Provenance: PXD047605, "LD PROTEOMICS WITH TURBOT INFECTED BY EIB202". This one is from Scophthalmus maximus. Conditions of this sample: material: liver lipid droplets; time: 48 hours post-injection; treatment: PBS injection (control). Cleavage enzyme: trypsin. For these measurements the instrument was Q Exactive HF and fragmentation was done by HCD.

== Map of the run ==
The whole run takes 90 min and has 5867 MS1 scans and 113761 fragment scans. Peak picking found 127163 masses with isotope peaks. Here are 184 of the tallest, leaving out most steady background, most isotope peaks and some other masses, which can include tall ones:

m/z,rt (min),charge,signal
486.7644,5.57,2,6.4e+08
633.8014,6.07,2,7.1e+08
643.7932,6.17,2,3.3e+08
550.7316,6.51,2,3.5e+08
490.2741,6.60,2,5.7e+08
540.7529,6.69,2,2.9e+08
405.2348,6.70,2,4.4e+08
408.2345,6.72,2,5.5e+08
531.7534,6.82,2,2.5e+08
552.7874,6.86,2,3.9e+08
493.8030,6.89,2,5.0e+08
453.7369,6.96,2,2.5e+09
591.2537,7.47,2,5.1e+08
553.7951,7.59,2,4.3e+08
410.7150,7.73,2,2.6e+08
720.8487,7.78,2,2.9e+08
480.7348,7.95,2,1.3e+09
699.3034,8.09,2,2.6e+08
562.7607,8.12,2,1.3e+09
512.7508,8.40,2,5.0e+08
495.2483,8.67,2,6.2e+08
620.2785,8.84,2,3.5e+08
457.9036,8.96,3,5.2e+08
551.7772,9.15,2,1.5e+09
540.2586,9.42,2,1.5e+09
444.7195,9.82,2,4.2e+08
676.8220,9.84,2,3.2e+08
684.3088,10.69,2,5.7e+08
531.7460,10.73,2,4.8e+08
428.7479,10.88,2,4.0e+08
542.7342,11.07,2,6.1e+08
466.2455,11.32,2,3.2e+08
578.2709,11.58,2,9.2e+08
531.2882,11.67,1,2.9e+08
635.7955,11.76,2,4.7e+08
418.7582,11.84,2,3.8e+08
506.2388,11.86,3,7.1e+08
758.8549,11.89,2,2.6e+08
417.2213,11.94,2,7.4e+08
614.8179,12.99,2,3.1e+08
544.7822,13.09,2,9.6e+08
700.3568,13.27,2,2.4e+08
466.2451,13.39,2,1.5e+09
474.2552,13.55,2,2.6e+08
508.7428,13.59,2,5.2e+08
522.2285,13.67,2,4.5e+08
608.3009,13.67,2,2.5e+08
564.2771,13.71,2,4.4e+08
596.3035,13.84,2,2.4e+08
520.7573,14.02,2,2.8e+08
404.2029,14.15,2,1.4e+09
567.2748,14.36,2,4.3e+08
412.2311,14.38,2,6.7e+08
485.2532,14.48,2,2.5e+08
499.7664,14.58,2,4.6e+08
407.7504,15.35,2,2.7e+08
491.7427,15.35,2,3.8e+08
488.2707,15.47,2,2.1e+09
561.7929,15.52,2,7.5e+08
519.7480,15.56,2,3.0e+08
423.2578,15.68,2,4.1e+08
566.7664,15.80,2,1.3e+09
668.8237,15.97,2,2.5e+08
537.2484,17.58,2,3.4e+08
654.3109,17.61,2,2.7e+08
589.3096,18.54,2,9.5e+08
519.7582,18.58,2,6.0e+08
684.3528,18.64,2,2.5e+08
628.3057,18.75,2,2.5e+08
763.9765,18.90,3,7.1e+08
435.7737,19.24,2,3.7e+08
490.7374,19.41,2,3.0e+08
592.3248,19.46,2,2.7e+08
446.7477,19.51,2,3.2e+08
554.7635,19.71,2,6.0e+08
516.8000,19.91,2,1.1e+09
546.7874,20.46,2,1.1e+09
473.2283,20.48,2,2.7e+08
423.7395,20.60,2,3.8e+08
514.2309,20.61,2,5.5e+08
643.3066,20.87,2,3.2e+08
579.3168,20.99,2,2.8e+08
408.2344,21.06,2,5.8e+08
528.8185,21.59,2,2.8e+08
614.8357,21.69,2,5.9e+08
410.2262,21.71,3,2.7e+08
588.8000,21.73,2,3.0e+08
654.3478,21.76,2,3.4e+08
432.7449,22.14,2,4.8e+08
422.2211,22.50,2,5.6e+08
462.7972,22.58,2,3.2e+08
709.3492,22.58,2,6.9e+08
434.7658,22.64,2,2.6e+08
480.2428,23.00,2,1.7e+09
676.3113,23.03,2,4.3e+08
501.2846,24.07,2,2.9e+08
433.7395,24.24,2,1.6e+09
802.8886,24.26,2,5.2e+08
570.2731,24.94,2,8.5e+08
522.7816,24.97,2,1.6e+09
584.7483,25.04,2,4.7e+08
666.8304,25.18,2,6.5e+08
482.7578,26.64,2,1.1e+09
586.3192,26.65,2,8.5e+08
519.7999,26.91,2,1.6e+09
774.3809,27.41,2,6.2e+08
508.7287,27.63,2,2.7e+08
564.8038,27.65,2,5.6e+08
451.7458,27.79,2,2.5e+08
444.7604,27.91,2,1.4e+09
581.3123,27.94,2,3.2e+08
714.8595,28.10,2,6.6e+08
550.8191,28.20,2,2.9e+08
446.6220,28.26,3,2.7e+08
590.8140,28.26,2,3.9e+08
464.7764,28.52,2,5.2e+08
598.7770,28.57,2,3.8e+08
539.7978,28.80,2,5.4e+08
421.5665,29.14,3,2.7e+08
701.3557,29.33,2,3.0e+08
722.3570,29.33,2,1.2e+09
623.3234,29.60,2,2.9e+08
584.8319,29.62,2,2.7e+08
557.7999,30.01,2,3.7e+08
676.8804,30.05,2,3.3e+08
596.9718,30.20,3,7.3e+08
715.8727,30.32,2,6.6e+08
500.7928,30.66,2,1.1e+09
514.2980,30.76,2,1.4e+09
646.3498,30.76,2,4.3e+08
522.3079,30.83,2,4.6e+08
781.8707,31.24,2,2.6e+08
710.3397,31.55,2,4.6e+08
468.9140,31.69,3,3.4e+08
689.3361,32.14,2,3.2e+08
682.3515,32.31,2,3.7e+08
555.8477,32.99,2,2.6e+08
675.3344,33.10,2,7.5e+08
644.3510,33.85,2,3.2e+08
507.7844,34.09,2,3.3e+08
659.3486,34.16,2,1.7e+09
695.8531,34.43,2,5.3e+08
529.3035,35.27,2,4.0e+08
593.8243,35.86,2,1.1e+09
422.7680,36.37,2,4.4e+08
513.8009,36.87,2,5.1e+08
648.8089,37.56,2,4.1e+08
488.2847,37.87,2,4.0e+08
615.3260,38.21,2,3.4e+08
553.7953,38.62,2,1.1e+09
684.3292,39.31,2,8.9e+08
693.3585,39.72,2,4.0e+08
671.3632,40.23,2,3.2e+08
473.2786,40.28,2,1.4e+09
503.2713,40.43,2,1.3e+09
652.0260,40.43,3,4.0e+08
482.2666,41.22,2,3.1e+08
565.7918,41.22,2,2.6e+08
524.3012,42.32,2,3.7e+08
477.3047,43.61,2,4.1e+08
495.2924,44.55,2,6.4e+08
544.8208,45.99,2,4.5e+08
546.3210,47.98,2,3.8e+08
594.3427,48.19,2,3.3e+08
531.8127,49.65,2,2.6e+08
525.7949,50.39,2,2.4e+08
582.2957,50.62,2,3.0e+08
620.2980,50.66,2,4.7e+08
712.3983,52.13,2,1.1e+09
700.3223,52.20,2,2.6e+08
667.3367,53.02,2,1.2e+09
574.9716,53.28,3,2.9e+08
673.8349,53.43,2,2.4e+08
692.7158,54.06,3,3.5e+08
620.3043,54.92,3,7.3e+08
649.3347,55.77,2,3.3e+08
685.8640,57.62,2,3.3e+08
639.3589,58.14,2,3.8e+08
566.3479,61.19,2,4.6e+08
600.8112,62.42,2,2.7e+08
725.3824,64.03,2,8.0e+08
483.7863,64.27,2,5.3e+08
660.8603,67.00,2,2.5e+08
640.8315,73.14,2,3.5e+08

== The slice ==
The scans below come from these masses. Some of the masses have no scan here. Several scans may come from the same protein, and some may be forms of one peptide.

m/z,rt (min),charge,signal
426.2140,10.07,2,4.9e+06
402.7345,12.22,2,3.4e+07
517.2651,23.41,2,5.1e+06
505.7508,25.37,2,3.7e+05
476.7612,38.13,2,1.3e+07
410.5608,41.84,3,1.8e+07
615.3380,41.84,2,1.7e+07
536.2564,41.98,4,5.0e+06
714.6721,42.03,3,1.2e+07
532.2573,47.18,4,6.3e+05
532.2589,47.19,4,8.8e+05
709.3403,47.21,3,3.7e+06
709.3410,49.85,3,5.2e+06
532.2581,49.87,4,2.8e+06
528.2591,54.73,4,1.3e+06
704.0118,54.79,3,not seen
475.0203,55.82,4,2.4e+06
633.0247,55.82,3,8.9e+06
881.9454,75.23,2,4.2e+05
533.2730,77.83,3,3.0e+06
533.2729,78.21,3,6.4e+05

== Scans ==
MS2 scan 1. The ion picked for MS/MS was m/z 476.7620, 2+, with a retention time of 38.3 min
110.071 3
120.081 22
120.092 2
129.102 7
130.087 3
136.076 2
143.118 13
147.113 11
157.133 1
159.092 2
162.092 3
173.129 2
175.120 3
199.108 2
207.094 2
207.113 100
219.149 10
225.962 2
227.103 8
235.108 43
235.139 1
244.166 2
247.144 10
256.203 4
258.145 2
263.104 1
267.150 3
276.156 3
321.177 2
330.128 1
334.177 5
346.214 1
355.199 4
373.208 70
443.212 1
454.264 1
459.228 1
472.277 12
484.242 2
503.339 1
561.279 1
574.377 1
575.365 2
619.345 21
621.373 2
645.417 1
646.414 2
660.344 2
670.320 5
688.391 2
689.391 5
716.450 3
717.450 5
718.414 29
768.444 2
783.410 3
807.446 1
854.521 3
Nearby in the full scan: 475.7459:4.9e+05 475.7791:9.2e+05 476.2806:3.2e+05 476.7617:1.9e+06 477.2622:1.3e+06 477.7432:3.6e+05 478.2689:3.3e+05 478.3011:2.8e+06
Possible peptides:
* SFVFVPEK: very strong
Ions assigned:
mz,ion
147.113,y1
276.156,y2
373.208,y3
472.277,y4
619.345,y5
718.414,y6
235.108,b2
334.177,b3
129.102,y1-H2O
130.087,y1-NH3
258.145,y2-H2O
355.199,y3-H2O
454.264,y4-H2O
207.113,a2
199.108,int(PE-CO)
219.149,int(FV-CO)
227.103,int(PE)
247.144,int(FV)
346.214,int(VFV)
120.081,imm. F

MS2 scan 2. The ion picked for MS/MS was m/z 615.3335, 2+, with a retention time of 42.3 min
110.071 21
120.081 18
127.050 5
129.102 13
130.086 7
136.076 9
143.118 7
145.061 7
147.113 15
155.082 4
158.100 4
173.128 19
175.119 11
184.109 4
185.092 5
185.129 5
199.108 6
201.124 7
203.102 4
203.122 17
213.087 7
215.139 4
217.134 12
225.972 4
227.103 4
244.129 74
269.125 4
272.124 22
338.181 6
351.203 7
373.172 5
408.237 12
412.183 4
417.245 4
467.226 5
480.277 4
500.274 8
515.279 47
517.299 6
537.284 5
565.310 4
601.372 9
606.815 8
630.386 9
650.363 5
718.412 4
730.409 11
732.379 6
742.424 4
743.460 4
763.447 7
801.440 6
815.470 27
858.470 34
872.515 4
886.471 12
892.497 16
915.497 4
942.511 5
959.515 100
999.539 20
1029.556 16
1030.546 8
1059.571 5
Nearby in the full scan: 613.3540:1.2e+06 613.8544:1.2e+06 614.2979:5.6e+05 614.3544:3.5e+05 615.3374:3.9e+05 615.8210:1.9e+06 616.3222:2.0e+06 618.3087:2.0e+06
Possible peptides:
* TVHEILWGFK: strong
Ions assigned:
mz,ion
147.113,y1
351.203,y3
537.284,y4
650.363,y5
763.447,y6
892.497,y7
1029.556,y8
515.279,y8²⁺
201.124,b2
338.181,b3
467.226,b4
129.102,y1-H2O
130.086,y1-NH3
173.128,a2
606.815,p-NH3²⁺
110.071,imm. H
120.081,imm. F

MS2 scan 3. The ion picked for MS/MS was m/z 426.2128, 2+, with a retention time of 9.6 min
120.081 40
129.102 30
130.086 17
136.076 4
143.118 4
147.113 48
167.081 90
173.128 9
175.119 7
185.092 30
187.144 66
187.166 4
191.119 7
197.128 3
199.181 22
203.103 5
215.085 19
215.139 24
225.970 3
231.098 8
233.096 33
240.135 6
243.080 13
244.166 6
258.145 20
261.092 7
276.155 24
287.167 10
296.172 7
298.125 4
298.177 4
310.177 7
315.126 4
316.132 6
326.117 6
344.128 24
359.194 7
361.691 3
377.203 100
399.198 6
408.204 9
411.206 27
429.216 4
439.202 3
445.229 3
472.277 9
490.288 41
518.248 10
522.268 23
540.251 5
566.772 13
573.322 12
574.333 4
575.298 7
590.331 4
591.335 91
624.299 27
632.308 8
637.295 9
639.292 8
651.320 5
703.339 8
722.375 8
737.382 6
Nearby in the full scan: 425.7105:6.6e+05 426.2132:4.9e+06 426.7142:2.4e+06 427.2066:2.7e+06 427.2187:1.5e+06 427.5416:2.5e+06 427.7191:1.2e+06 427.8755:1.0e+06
Possible peptides:
* EMTLTEK: very strong
Ions assigned:
mz,ion
147.113,y1
276.155,y2
377.203,y3
490.288,y4
591.335,y5
296.172,y5²⁺
722.375,y6
361.691,y6²⁺
261.092,b2
129.102,y1-H2O
130.086,y1-NH3
258.145,y2-H2O
359.194,y3-H2O
472.277,y4-H2O
573.322,y5-H2O
287.167,y5-H2O²⁺
243.080,b2-H2O
344.128,b3-H2O
233.096,a2
187.144,int(TL-CO)
197.128,int(TL-H2O)
203.103,int(TE-CO)
215.139,int(TL)
231.098,int(TE)
445.229,int(TLTE)

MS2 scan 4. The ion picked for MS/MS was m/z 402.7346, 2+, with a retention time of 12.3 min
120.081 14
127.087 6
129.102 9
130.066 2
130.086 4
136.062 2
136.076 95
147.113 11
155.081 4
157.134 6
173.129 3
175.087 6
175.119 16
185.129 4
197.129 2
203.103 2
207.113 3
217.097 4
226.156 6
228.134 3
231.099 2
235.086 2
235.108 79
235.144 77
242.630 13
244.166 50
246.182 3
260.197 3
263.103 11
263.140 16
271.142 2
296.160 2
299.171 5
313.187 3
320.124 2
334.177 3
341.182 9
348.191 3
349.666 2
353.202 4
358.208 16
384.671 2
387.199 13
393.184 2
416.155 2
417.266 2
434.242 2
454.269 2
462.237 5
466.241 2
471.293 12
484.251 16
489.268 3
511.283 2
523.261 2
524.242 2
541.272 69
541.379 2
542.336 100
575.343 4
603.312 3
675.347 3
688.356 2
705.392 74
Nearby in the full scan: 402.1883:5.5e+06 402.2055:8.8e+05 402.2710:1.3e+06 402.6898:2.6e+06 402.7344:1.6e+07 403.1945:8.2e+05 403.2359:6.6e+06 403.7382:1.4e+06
Possible peptides:
* VYALNPK: very strong
Ions assigned:
mz,ion
147.113,y1
244.166,y2
358.208,y3
471.293,y4
542.336,y5
705.392,y6
353.202,y6²⁺
263.140,b2
334.177,b3
129.102,y1-H2O
130.086,y1-NH3
226.156,y2-H2O
341.182,y3-NH3
454.269,y4-NH3
235.144,a2
157.134,int(AL-CO)
185.129,int(AL)
207.113,int(YA-CO)
228.134,int(LN)
235.108,int(YA)
299.171,int(ALN)
348.191,int(YAL)
462.237,int(YALN)
136.076,imm. Y

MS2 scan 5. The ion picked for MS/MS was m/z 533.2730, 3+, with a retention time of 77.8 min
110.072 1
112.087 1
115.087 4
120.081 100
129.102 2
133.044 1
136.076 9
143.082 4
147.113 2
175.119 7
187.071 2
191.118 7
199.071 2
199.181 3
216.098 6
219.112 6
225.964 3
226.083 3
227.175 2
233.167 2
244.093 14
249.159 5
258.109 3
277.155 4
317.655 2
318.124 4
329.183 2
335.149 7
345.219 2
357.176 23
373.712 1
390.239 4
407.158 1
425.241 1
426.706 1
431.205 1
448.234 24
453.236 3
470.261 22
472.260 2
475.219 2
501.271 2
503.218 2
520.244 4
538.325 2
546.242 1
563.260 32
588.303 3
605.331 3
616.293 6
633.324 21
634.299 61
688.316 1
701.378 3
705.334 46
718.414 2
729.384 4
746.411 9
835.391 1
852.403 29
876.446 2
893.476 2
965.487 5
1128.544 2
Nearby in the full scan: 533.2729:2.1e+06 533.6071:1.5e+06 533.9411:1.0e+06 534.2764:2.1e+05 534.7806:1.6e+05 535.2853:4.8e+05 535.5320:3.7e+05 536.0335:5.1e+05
Possible peptides:
* NELLYIFAADLC[Carbamidomethyl]R: very strong
Ions assigned:
mz,ion
175.119,y1
335.149,y2
448.234,y3
563.260,y4
634.299,y5
317.655,y5²⁺
705.334,y6
852.403,y7
426.706,y7²⁺
965.487,y8
1128.544,y9
244.093,b2
357.176,b3
470.261,b4
633.324,b5
746.411,b6
893.476,b7
318.124,y2-NH3
431.205,y3-NH3
226.083,b2-H2O
453.236,b4-NH3
616.293,b5-NH3
729.384,b6-NH3
876.446,b7-NH3
216.098,a2
329.183,a3
605.331,a5
718.414,a6
115.087,int(AA-CO)
143.082,int(AA)
187.071,int(AD)
191.118,int(FA-CO)
199.181,int(LL-CO)
219.112,int(FA)
227.175,int(LL)
249.159,int(LY-CO)
258.109,int(AAD)
277.155,int(LY)
390.239,int(LLY)
112.087,imm. R-NH3
120.081,imm. F
133.044,imm. C(cam)
136.076,imm. Y

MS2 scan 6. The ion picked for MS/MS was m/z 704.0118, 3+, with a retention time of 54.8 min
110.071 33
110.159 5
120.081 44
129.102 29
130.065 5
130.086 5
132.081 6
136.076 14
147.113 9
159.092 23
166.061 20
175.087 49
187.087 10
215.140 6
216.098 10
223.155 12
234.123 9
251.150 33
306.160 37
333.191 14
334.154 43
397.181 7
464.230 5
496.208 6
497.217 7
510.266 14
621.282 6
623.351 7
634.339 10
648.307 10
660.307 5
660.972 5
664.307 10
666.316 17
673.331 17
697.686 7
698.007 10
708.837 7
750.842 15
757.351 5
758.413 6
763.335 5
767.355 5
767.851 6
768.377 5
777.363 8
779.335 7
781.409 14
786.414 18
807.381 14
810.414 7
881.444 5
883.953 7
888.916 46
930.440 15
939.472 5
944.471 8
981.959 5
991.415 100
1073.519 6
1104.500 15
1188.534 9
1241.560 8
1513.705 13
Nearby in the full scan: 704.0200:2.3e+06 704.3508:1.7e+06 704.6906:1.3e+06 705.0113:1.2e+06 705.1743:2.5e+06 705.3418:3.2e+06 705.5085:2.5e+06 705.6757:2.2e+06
Possible peptides:
* IHSMKPEVDEYFGLMWK: very strong
Ions assigned:
mz,ion
147.113,y1
333.191,y2
464.230,y3
634.339,y5
781.409,y6
944.471,y7
1073.519,y8
1188.534,y9
708.837,y11²⁺
1513.705,y12
757.351,y12²⁺
930.440,y15²⁺
666.316,y16³⁺
251.150,b2
767.355,b13²⁺
129.102,y1-H2O
130.086,y1-NH3
223.155,a2
698.007,p-H2O³⁺
110.071,imm. H
120.081,imm. F
136.076,imm. Y
159.092,imm. W
767.851,b13²⁺+i
Further peaks fit a co-eluting peptide: FWYLTSAHIPDDAMEGTR/3 at m/z 704.00, with b2 334.154, b3 497.217, y6 664.307, y7 779.335, y9 991.415, y10 1104.500, y11 1241.560

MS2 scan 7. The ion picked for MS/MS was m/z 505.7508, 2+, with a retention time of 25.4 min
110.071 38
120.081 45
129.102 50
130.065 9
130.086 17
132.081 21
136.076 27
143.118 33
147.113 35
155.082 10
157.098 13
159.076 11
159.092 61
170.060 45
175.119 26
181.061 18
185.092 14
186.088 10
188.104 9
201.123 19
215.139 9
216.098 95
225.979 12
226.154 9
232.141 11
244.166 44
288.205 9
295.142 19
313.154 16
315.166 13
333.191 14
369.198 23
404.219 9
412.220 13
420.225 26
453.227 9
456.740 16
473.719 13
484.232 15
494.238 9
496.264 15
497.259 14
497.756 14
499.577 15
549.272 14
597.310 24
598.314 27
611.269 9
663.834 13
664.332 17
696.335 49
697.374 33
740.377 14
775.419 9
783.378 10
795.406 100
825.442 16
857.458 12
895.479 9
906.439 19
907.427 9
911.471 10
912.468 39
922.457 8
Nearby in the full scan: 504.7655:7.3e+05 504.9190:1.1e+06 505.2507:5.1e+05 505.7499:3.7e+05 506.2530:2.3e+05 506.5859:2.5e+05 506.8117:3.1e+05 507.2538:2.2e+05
Possible peptides:
* SQVFESWK: very strong
Ions assigned:
mz,ion
147.113,y1
333.191,y2
420.225,y3
549.272,y4
696.335,y5
795.406,y6
216.098,b2
315.166,b3
129.102,y1-H2O
130.086,y1-NH3
906.439,y7-NH3
453.227,y7-H2O²⁺
188.104,a2
120.081,imm. F
159.092,imm. W

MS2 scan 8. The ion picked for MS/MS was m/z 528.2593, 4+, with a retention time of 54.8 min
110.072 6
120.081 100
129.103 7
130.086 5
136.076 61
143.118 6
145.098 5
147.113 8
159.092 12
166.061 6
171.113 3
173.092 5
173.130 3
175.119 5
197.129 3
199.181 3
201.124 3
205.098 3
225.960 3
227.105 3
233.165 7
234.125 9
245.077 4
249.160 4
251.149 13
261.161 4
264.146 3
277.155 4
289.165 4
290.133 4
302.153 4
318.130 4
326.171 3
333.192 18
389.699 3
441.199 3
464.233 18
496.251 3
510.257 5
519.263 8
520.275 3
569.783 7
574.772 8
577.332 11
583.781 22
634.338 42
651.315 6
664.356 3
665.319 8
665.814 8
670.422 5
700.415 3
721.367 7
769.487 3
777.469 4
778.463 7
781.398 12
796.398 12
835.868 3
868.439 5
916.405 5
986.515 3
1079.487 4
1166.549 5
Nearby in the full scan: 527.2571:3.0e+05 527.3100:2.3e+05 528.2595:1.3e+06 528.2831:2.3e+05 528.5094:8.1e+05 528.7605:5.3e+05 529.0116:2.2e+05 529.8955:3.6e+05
The same neutral mass as scan 6, at another charge and at about the same time. Shared peaks include scan 6's b2, y1, y2, y3, y5 and y6.
Possible peptides:
* IHSMKPEVDEYFGLMWK: very strong
Ions assigned:
mz,ion
147.113,y1
333.192,y2
464.233,y3
289.165,y4²⁺
634.338,y5
781.398,y6
251.149,b2
519.263,b9²⁺
1166.549,b10
583.781,b10²⁺
665.319,b11²⁺
129.103,y1-H2O
130.086,y1-NH3
510.257,b9-H2O²⁺
574.772,b10-H2O²⁺
143.118,int(GL-CO)
171.113,int(GL)
205.098,int(FG)
227.105,int(PE)
245.077,int(DE)
290.133,int(MW-CO)
302.153,int(GLM)
318.130,int(MW)
326.171,int(PEV)
441.199,int(PEVD)
110.072,imm. H
120.081,imm. F
136.076,imm. Y
159.092,imm. W

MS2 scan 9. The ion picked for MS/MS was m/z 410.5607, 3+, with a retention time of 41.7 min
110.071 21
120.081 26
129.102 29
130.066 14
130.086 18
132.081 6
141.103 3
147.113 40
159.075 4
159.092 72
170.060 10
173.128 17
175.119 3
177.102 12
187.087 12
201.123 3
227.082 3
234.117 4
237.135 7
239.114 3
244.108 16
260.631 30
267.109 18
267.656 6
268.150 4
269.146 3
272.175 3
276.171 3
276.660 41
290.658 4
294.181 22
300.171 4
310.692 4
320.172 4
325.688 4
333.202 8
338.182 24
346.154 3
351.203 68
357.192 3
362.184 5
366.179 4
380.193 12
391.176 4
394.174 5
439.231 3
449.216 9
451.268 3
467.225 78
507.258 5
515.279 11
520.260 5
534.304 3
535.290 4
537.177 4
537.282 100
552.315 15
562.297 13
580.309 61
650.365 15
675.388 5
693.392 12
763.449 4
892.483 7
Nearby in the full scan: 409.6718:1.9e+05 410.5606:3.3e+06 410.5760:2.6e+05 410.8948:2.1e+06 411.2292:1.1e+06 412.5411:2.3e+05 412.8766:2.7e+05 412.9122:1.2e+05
Same neutral mass as scan 2, at another charge. Shared peaks include scan 2's b3, b4, y1, y3, y4, y5, y6 and y8²⁺.
Possible peptides:
* TVHEILWGFK: very strong
Ions assigned:
mz,ion
147.113,y1
294.181,y2
351.203,y3
537.282,y4
269.146,y4²⁺
650.365,y5
325.688,y5²⁺
763.449,y6
515.279,y8²⁺
201.123,b2
338.182,b3
467.225,b4
234.117,b4²⁺
580.309,b5
290.658,b5²⁺
693.392,b6
129.102,y1-H2O
130.086,y1-NH3
276.171,y2-H2O
520.260,y4-NH3
260.631,y4-NH3²⁺
320.172,b3-H2O
449.216,b4-H2O
562.297,b5-H2O
675.388,b6-H2O
173.128,a2
439.231,a4
552.315,a5
237.135,int(VH)
239.114,int(HE-CO)
244.108,int(WG)
267.109,int(HE)
272.175,int(LW-CO)
300.171,int(LW)
357.192,int(LWG)
362.184,int(HEI-H2O)
366.179,int(VHE)
380.193,int(HEI)
391.176,int(WGF)
110.071,imm. H
120.081,imm. F
159.092,imm. W

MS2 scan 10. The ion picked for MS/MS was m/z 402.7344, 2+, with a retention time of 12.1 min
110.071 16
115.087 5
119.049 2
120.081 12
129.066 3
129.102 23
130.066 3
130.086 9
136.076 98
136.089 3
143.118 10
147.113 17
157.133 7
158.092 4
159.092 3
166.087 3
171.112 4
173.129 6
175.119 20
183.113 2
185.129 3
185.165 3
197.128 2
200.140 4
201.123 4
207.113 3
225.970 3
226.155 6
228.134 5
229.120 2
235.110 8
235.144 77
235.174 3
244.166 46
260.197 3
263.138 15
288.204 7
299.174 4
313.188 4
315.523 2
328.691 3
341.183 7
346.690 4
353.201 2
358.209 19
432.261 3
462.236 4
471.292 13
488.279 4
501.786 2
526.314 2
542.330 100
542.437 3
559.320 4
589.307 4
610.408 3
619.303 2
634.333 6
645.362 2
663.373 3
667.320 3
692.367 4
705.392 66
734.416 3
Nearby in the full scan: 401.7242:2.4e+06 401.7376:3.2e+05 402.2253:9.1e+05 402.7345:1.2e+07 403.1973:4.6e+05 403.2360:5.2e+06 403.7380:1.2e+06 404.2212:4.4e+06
Same precursor as scan 4 and at about the same time. Shared peaks include scan 4's b2, y1, y2, y3, y4, y5, y6 and y6²⁺.
Possible peptides:
* VYALNPK: very strong
Ions assigned:
mz,ion
147.113,y1
244.166,y2
358.209,y3
471.292,y4
542.330,y5
705.392,y6
353.201,y6²⁺
263.138,b2
129.102,y1-H2O
130.086,y1-NH3
226.155,y2-H2O
341.183,y3-NH3
235.144,a2
157.133,int(AL-CO)
185.129,int(AL)
200.140,int(LN-CO)
207.113,int(YA-CO)
228.134,int(LN)
235.110,int(YA)
299.174,int(ALN)
462.236,int(YALN)
136.076,imm. Y

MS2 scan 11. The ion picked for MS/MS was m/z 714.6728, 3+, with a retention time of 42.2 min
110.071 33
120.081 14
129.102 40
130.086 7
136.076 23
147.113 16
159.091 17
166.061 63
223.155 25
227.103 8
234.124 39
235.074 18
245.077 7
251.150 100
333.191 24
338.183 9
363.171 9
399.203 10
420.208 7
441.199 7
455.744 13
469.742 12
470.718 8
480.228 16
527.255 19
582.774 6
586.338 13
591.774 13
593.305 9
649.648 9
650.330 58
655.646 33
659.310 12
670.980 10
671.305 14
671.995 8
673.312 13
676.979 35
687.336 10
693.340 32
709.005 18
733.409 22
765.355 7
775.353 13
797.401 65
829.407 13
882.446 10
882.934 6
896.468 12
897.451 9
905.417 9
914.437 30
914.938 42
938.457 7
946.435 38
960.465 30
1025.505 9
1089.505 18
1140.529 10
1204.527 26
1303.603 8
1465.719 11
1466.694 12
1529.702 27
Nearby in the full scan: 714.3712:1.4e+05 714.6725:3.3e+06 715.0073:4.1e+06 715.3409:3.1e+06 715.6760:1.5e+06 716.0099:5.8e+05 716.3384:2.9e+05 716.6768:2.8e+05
Relative to scan 6, the neutral mass is about 31.98 Da heavier. Recurring here: scan 6's b2, y1 and y2. Shifted by that mass, divided by the ion's charge: that scan's y15²⁺ to 946.435, y16³⁺ to 676.979.
Possible peptides:
* IHSM[Oxidation]KPEVDEYFGLM[Oxidation]WK: very strong
Ions assigned:
mz,ion
147.113,y1
333.191,y2
480.228,y3
593.305,y4
650.330,y5
797.401,y6
399.203,y6²⁺
960.465,y7
1089.505,y8
1204.527,y9
1303.603,y10
1529.702,y12
765.355,y12²⁺
829.407,y13²⁺
946.435,y15²⁺
676.979,y16³⁺
251.150,b2
338.183,b3
420.208,b7²⁺
469.742,b8²⁺
527.255,b9²⁺
591.774,b10²⁺
673.312,b11²⁺
775.353,b13²⁺
905.417,b15²⁺
129.102,y1-H2O
130.086,y1-NH3
586.338,y5-CH4SO
896.468,y7-CH4SO
1025.505,y8-CH4SO
1140.529,y9-CH4SO
914.437,y15-CH4SO²⁺
693.340,b6-NH3
582.774,b10-H2O²⁺
223.155,a2
709.005,p-NH3³⁺
227.103,int(PE)
235.074,int(SM[Oxidation])
245.077,int(DE)
363.171,int(SM[Oxidation]K)
441.199,int(PEVD)
110.071,imm. H
120.081,imm. F
136.076,imm. Y
159.091,imm. W
914.938,y15-CH4SO²⁺+i

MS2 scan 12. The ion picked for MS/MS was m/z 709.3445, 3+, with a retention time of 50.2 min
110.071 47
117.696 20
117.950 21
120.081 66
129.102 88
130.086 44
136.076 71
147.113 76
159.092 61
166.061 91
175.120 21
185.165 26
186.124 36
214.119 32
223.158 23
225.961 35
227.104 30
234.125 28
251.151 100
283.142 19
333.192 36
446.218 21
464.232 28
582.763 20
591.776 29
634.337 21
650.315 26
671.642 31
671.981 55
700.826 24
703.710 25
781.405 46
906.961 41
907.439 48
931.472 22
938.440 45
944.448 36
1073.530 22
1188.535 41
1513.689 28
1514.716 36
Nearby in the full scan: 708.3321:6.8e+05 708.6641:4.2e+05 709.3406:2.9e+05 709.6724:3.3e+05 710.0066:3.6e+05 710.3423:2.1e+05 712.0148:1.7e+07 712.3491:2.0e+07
Against scan 11, this peptide measures about 15.98 Da lighter. Recurring here: scan 11's b2, b10²⁺, y1 and y2. Shifted by that mass: scan 11's y3 to 464.232, y5 to 634.337, y6 to 781.405, y9 to 1188.535, y12 to 1513.689.
Possible peptides:
* IHSM[Oxidation]KPEVDEYFGLMWK: very strong
Ions assigned:
mz,ion
147.113,y1
333.192,y2
464.232,y3
634.337,y5
781.405,y6
1188.535,y9
1513.689,y12
938.440,y15²⁺
671.642,y16³⁺
251.151,b2
591.776,b10²⁺
129.102,y1-H2O
130.086,y1-NH3
446.218,y3-H2O
223.158,a2
227.104,int(PE)
110.071,imm. H
120.081,imm. F
136.076,imm. Y
159.092,imm. W
671.981,y16³⁺+i

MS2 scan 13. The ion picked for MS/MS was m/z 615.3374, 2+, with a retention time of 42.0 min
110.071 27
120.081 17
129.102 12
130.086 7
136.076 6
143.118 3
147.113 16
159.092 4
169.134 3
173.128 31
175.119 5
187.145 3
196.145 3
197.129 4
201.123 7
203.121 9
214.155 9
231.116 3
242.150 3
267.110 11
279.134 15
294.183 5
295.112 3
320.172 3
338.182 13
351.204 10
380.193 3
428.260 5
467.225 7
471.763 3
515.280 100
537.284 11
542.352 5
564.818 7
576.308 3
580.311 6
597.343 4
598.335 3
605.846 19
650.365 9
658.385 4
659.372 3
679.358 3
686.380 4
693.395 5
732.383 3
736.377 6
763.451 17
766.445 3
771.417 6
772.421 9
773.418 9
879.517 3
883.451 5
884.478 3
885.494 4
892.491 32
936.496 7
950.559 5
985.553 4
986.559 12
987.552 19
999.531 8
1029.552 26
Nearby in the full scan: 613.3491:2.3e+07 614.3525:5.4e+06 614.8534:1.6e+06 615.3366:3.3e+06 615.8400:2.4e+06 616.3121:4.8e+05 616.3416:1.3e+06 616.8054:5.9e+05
Same neutral mass as scan 9, at another charge and at about the same time. Shared peaks include that scan's b6, y1, y2, y3, y4, y5, y6 and y8²⁺.
Possible peptides:
* TVHEILWGFK: very strong
Ions assigned:
mz,ion
147.113,y1
294.183,y2
351.204,y3
537.284,y4
650.365,y5
763.451,y6
892.491,y7
1029.552,y8
515.280,y8²⁺
564.818,y9²⁺
201.123,b2
338.182,b3
467.225,b4
580.311,b5
693.395,b6
936.496,b8
129.102,y1-H2O
130.086,y1-NH3
320.172,b3-H2O
173.128,a2
267.110,int(HE)
380.193,int(HEI)
110.071,imm. H
120.081,imm. F
159.092,imm. W

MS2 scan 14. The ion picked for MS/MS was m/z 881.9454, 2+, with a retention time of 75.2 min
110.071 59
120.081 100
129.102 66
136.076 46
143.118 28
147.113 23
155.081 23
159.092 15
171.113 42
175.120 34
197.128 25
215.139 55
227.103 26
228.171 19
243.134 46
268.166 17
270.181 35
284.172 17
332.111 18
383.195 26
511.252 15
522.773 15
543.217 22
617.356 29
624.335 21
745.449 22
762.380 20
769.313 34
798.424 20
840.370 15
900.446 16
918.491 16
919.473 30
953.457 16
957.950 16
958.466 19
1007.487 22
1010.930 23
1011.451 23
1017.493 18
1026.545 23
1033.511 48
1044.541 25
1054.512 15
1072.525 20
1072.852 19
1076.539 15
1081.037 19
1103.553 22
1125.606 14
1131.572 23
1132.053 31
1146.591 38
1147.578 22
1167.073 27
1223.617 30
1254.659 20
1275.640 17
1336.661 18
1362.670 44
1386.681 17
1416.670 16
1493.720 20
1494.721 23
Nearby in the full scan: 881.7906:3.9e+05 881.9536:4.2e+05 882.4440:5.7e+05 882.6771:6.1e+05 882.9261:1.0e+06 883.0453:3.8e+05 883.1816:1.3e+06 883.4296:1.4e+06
Possible peptides:
* VAVMSELNSYSFFLR: very strong
Ions assigned:
mz,ion
175.120,y1
919.473,y7
1033.511,y8
1146.591,y9
1275.640,y10
1362.670,y11
1493.720,y12
171.113,b2
270.181,b3
143.118,a2
120.081,imm. F
136.076,imm. Y
1494.721,y12+i

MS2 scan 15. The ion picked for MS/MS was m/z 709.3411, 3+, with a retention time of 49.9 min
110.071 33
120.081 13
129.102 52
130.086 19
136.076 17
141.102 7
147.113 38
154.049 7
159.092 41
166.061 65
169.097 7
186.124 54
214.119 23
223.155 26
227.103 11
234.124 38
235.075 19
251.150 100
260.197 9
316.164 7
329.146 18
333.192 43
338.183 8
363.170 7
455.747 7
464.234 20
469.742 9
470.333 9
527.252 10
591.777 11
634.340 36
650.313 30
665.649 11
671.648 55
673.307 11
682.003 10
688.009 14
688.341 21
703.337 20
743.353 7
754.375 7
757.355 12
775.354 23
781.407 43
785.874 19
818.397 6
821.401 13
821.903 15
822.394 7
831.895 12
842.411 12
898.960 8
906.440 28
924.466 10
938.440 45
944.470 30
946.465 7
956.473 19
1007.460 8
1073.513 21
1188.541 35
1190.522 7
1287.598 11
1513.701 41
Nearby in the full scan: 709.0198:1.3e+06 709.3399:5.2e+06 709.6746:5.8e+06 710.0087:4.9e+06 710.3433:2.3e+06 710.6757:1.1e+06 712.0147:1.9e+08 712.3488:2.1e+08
Same precursor as scan 12 and at about the same time. Shared peaks include that scan's y2, y3, y5, y6, y9, y12, y15²⁺ and y16³⁺.
Possible peptides:
* IHSM[Oxidation]KPEVDEYFGLMWK: very strong
Ions assigned:
mz,ion
147.113,y1
333.192,y2
464.234,y3
634.340,y5
781.407,y6
944.470,y7
1073.513,y8
1188.541,y9
1287.598,y10
1513.701,y12
757.355,y12²⁺
821.401,y13²⁺
938.440,y15²⁺
671.648,y16³⁺
251.150,b2
338.183,b3
469.742,b8²⁺
527.252,b9²⁺
591.777,b10²⁺
673.307,b11²⁺
775.354,b13²⁺
831.895,b14²⁺
129.102,y1-H2O
130.086,y1-NH3
316.164,y2-NH3
906.440,y15-CH4SO²⁺
223.155,a2
688.009,p-CH4SO³⁺
703.337,p-H2O³⁺
227.103,int(PE)
235.075,int(SM[Oxidation])
363.170,int(SM[Oxidation]K)
110.071,imm. H
120.081,imm. F
136.076,imm. Y
159.092,imm. W
688.341,p-CH4SO³⁺+i
821.903,y13²⁺+i

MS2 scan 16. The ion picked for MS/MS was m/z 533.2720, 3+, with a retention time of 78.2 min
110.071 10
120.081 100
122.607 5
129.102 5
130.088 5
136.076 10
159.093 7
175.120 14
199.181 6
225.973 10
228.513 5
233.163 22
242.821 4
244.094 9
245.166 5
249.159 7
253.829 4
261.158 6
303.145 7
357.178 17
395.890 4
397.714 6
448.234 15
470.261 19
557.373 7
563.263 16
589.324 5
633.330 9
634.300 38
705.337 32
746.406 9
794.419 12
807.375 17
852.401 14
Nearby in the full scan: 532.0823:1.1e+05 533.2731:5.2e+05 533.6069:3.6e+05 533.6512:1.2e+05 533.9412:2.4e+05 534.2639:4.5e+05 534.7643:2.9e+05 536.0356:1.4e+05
The same precursor as scan 5 and at about the same time. Recurring here: scan 5's b5, b6, y1, y3, y4, y5, y6 and y7.
Possible peptides:
* NELLYIFAADLC[Carbamidomethyl]R: very strong
Ions assigned:
mz,ion
175.120,y1
448.234,y3
563.263,y4
634.300,y5
705.337,y6
852.401,y7
244.094,b2
357.178,b3
470.261,b4
633.330,b5
746.406,b6
233.163,int(IF-CO)
261.158,int(IF)
120.081,imm. F
136.076,imm. Y

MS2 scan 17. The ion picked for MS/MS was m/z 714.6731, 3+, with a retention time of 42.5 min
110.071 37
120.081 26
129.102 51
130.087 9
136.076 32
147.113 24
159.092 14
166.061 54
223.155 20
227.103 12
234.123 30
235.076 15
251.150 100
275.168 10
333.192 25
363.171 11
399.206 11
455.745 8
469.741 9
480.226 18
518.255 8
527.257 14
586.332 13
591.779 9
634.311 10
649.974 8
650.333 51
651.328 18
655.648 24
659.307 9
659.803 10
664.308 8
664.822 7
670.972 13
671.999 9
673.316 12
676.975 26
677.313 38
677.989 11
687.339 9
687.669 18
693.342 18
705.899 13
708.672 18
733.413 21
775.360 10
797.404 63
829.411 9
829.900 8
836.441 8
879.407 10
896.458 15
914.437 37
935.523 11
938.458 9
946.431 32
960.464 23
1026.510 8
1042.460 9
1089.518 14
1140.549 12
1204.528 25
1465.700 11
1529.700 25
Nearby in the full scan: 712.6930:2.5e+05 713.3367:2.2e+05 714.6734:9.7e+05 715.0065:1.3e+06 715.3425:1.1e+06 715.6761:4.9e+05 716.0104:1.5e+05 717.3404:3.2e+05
Same precursor as scan 11 and at about the same time. Shared peaks include scan 11's y6²⁺, y7, y8, y9, y12, y13²⁺, y15²⁺ and y16³⁺.
Possible peptides:
* IHSM[Oxidation]KPEVDEYFGLM[Oxidation]WK: very strong
Ions assigned:
mz,ion
147.113,y1
333.192,y2
480.226,y3
650.333,y5
797.404,y6
399.206,y6²⁺
960.464,y7
1089.518,y8
1204.528,y9
1529.700,y12
829.411,y13²⁺
946.431,y15²⁺
676.975,y16³⁺
251.150,b2
469.741,b8²⁺
527.257,b9²⁺
591.779,b10²⁺
673.316,b11²⁺
775.360,b13²⁺
129.102,y1-H2O
130.087,y1-NH3
586.332,y5-CH4SO
1465.700,y12-CH4SO
914.437,y15-CH4SO²⁺
693.342,b6-NH3
518.255,b9-H2O²⁺
664.308,b11-H2O²⁺
223.155,a2
708.672,p-H2O³⁺
227.103,int(PE)
235.076,int(SM[Oxidation])
363.171,int(SM[Oxidation]K)
110.071,imm. H
120.081,imm. F
136.076,imm. Y
159.092,imm. W
677.313,y16³⁺+i

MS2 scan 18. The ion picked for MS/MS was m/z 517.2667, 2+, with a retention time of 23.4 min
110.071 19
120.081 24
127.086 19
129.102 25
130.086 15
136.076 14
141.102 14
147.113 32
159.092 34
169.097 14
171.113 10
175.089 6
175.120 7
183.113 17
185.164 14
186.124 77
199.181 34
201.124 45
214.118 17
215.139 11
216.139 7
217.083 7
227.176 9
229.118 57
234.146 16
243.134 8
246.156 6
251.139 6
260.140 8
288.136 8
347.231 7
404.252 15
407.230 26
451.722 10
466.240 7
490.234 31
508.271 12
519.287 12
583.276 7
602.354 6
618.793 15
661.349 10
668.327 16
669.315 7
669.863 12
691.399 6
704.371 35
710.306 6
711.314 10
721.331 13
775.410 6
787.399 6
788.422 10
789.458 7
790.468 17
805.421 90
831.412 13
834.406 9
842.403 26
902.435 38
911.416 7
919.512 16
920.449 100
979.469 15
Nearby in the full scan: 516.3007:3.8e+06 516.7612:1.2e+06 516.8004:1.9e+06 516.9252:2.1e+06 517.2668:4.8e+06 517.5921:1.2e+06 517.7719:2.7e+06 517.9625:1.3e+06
Possible peptides:
* IDTWNGLSK: strong
Ions assigned:
mz,ion
147.113,y1
234.146,y2
347.231,y3
404.252,y4
704.371,y6
805.421,y7
920.449,y8
229.118,b2
129.102,y1-H2O
130.086,y1-NH3
251.139,y5-NH3²⁺
902.435,y8-H2O
451.722,y8-H2O²⁺
201.124,a2
508.271,p-H2O²⁺
171.113,int(GL)
217.083,int(DT)
260.140,int(TW-CO)
288.136,int(TW)
159.092,imm. W

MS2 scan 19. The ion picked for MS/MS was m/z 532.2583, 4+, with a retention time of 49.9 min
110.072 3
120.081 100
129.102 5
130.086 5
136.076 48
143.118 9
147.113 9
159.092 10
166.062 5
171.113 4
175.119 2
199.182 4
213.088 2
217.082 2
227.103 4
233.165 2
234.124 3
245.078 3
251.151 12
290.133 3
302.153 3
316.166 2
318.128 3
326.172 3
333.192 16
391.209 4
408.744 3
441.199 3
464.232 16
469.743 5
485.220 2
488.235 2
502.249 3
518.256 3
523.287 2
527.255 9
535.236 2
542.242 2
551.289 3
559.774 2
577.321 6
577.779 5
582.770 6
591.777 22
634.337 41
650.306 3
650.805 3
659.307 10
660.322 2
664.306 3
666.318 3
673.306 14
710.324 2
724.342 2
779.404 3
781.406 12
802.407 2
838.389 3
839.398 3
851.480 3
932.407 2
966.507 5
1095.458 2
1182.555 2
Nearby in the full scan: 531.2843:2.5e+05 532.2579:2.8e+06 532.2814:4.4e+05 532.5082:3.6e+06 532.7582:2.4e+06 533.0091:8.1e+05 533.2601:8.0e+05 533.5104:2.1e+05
The same neutral mass as scan 15, at another charge and at about the same time. The peaks in common include scan 15's b9²⁺, b10²⁺, b11²⁺, y1, y2, y3, y5 and y6.
Possible peptides:
* IHSM[Oxidation]KPEVDEYFGLMWK: very strong
Ions assigned:
mz,ion
147.113,y1
333.192,y2
464.232,y3
577.321,y4
634.337,y5
781.406,y6
391.209,y6²⁺
251.151,b2
485.220,b4
839.398,b7
469.743,b8²⁺
527.255,b9²⁺
1182.555,b10
591.777,b10²⁺
673.306,b11²⁺
129.102,y1-H2O
130.086,y1-NH3
316.166,y2-NH3
518.256,b9-H2O²⁺
582.770,b10-H2O²⁺
664.306,b11-H2O²⁺
143.118,int(GL-CO)
171.113,int(GL)
217.082,int(DE-CO)
227.103,int(PE)
245.078,int(DE)
290.133,int(MW-CO)
302.153,int(GLM)
318.128,int(MW)
326.172,int(PEV)
441.199,int(PEVD)
488.235,int(GLMW)
110.072,imm. H
120.081,imm. F
136.076,imm. Y
159.092,imm. W

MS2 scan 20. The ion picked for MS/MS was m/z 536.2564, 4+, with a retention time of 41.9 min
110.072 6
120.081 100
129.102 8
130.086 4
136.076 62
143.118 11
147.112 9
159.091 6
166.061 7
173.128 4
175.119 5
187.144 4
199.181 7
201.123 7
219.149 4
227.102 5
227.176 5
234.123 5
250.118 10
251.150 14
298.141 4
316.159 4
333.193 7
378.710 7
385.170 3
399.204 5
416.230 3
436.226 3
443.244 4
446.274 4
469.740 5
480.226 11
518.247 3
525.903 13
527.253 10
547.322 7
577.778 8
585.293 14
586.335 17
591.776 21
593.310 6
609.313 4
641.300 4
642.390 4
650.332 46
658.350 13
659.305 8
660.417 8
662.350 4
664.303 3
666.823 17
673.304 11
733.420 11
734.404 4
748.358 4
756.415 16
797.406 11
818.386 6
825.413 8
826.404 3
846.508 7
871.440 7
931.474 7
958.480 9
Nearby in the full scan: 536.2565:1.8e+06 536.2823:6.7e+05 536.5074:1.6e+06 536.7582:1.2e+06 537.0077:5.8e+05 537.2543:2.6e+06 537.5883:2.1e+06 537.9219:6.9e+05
Same neutral mass as scan 11, at another charge and at about the same time. The peaks in common include scan 11's b11²⁺, y1, y2, y3, y4, y5, y6 and y6²⁺.
Possible peptides:
* IHSM[Oxidation]KPEVDEYFGLM[Oxidation]WK: very strong
Ions assigned:
mz,ion
147.112,y1
333.193,y2
480.226,y3
593.310,y4
650.332,y5
797.406,y6
399.204,y6²⁺
251.150,b2
469.740,b8²⁺
527.253,b9²⁺
591.776,b10²⁺
673.304,b11²⁺
129.102,y1-H2O
130.086,y1-NH3
416.230,y3-CH4SO
586.335,y5-CH4SO
518.247,b9-H2O²⁺
664.303,b11-H2O²⁺
227.102,int(PE)
110.072,imm. H
120.081,imm. F
136.076,imm. Y
159.091,imm. W
Further peaks fit a co-eluting peptide: NYYTHLC[Carbamidomethyl]PDWLK/3 at m/z 537.25, with y3 446.274, y5 658.350, y6 818.386, y7 931.474

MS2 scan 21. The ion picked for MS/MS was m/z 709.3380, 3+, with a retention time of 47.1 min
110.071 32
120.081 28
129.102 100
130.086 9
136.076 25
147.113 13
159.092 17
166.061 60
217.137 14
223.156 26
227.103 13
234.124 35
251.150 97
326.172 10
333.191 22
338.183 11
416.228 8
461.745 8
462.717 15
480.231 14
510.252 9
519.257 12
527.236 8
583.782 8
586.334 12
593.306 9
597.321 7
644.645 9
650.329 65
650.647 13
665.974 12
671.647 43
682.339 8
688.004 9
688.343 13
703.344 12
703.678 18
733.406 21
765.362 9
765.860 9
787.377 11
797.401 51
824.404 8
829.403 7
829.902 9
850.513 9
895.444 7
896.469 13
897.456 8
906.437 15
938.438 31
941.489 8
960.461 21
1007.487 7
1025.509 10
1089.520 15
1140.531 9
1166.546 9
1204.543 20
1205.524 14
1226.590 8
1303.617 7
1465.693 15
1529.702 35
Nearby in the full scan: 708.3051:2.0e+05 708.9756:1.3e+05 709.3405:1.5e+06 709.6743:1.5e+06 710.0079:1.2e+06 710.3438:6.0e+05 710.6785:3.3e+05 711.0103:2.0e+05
Same precursor as scan 15, but 3 min earlier. A modification may sit on another residue here, which would move the fragments between the two sites. Shared peaks include scan 15's b2, b3, y1, y2, y15²⁺ and y16³⁺.
Possible peptides:
* IHSMKPEVDEYFGLM[Oxidation]WK: very strong
Ions assigned:
mz,ion
147.113,y1
333.191,y2
480.231,y3
593.306,y4
650.329,y5
797.401,y6
960.461,y7
1089.520,y8
1204.543,y9
1303.617,y10
1529.702,y12
765.362,y12²⁺
829.403,y13²⁺
938.438,y15²⁺
671.647,y16³⁺
251.150,b2
338.183,b3
597.321,b5
461.745,b8²⁺
519.257,b9²⁺
1166.546,b10
583.782,b10²⁺
129.102,y1-H2O
130.086,y1-NH3
416.228,y3-CH4SO
586.334,y5-CH4SO
733.406,y6-CH4SO
896.469,y7-CH4SO
1025.509,y8-CH4SO
906.437,y15-CH4SO²⁺
510.252,b9-H2O²⁺
223.156,a2
703.344,p-H2O³⁺
703.678,p-NH3³⁺
227.103,int(PE)
326.172,int(PEV)
110.071,imm. H
120.081,imm. F
136.076,imm. Y
159.092,imm. W
765.860,y12²⁺+i
829.902,y13²⁺+i

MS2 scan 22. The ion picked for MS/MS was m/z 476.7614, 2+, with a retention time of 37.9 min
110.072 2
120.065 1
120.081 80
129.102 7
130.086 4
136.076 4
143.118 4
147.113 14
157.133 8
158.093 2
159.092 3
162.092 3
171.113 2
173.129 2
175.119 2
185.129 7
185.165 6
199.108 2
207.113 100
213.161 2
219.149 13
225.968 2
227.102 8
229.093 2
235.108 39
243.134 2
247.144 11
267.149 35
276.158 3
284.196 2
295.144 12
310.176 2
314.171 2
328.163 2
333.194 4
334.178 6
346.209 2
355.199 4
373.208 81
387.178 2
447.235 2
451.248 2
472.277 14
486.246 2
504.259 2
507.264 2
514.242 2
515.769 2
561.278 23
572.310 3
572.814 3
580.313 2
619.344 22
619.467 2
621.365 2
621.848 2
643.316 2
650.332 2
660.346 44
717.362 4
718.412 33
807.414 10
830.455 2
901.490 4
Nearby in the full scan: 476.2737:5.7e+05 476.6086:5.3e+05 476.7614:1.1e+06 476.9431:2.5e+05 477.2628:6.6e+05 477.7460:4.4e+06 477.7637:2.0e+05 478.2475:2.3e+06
The same precursor as scan 1 and at about the same time. Recurring here: scan 1's b2, b3, y1, y2, y3, y4, y5 and y6.
Possible peptides:
* SFVFVPEK: very strong
Ions assigned:
mz,ion
147.113,y1
276.158,y2
373.208,y3
472.277,y4
619.344,y5
310.176,y5²⁺
718.412,y6
235.108,b2
334.178,b3
580.313,b5
129.102,y1-H2O
130.086,y1-NH3
355.199,y3-H2O
207.113,a2
199.108,int(PE-CO)
219.149,int(FV-CO)
227.102,int(PE)
247.144,int(FV)
346.209,int(VFV)
120.081,imm. F

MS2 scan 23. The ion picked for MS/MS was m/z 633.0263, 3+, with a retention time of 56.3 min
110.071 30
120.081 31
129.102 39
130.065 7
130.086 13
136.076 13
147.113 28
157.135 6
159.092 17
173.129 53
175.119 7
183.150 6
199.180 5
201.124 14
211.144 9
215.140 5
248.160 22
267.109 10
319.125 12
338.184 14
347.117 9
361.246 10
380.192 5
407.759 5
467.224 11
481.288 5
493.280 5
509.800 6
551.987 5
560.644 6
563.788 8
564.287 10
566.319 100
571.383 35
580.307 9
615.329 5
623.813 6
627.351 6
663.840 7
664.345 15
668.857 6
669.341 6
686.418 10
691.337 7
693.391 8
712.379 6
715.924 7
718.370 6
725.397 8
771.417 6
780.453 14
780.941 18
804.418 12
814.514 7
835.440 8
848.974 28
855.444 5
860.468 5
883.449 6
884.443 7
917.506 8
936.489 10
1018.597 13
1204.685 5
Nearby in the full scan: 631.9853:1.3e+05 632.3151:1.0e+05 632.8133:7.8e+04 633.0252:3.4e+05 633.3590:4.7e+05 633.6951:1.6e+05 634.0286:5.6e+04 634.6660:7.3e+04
Compared with scan 9, the neutral mass is about 667.40 Da heavier. The peaks in common include scan 9's b2, b3, b4, b5, b6 and y1. Moved by the same mass, divided by the ion's charge: scan 9's y3 to 1018.597 (y9 here), y4 to 1204.685 (y10 here), y8²⁺ to 848.974 (y14²⁺ here).
Possible peptides:
* TVHEILWGFKDPLLTK: very strong
Ions assigned:
mz,ion
147.113,y1
248.160,y2
361.246,y3
571.383,y5
686.418,y6
814.514,y7
407.759,y7²⁺
481.288,y8²⁺
1018.597,y9
509.800,y9²⁺
1204.685,y10
715.924,y12²⁺
780.453,y13²⁺
848.974,y14²⁺
566.319,y14³⁺
201.124,b2
338.184,b3
467.224,b4
580.307,b5
693.391,b6
936.489,b8
663.840,b11²⁺
712.379,b12²⁺
129.102,y1-H2O
130.086,y1-NH3
173.129,a2
627.351,p-NH3³⁺
183.150,int(PL-CO)
211.144,int(PL)
215.140,int(LT)
267.109,int(HE)
380.192,int(HEI)
493.280,int(HEIL)
110.071,imm. H
120.081,imm. F
159.092,imm. W

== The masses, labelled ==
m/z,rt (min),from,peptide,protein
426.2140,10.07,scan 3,EMTLTEK,scarb2a
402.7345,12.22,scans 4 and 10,VYALNPK,scarb2a
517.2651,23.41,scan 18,IDTWNGLSK,scarb2a
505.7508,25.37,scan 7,SQVFESWK,scarb2a
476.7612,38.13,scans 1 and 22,SFVFVPEK,scarb2a
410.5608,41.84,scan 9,TVHEILWGFK,scarb2a
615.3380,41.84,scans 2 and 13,TVHEILWGFK,scarb2a
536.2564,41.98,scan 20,IHSM[Oxidation]KPEVDEYFGLM[Oxidation]WK,scarb2a
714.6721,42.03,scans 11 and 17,IHSM[Oxidation]KPEVDEYFGLM[Oxidation]WK,scarb2a
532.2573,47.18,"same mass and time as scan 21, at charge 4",IHSMKPEVDEYFGLM[Oxidation]WK,scarb2a
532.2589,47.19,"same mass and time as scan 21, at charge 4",IHSMKPEVDEYFGLM[Oxidation]WK,scarb2a
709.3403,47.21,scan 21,IHSMKPEVDEYFGLM[Oxidation]WK,scarb2a
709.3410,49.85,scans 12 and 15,IHSM[Oxidation]KPEVDEYFGLMWK,scarb2a
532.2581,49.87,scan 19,IHSM[Oxidation]KPEVDEYFGLMWK,scarb2a
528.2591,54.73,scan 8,IHSMKPEVDEYFGLMWK,scarb2a
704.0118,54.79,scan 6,IHSMKPEVDEYFGLMWK,scarb2a
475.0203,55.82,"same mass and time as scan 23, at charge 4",TVHEILWGFKDPLLTK,scarb2a
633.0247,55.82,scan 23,TVHEILWGFKDPLLTK,scarb2a
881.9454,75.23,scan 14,VAVMSELNSYSFFLR,scarb2a
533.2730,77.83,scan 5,NELLYIFAADLC[Carbamidomethyl]R,scarb2a
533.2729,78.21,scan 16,NELLYIFAADLC[Carbamidomethyl]R,scarb2a

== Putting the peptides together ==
- Scans 1, 2, 3, 4, 5, 6, 7, 8, 9, 10, 11, 12, 13, 14, 15, 16, 17, 18, 19, 20, 21, 22 and 23: 10 peptides of Lysosome membrane protein 2 (scarb2a, A0A346QRX7). These scans cover residues 42-56, 111-125, 143-157, 176-208, 232-240 and 267-279 of its 530 residues.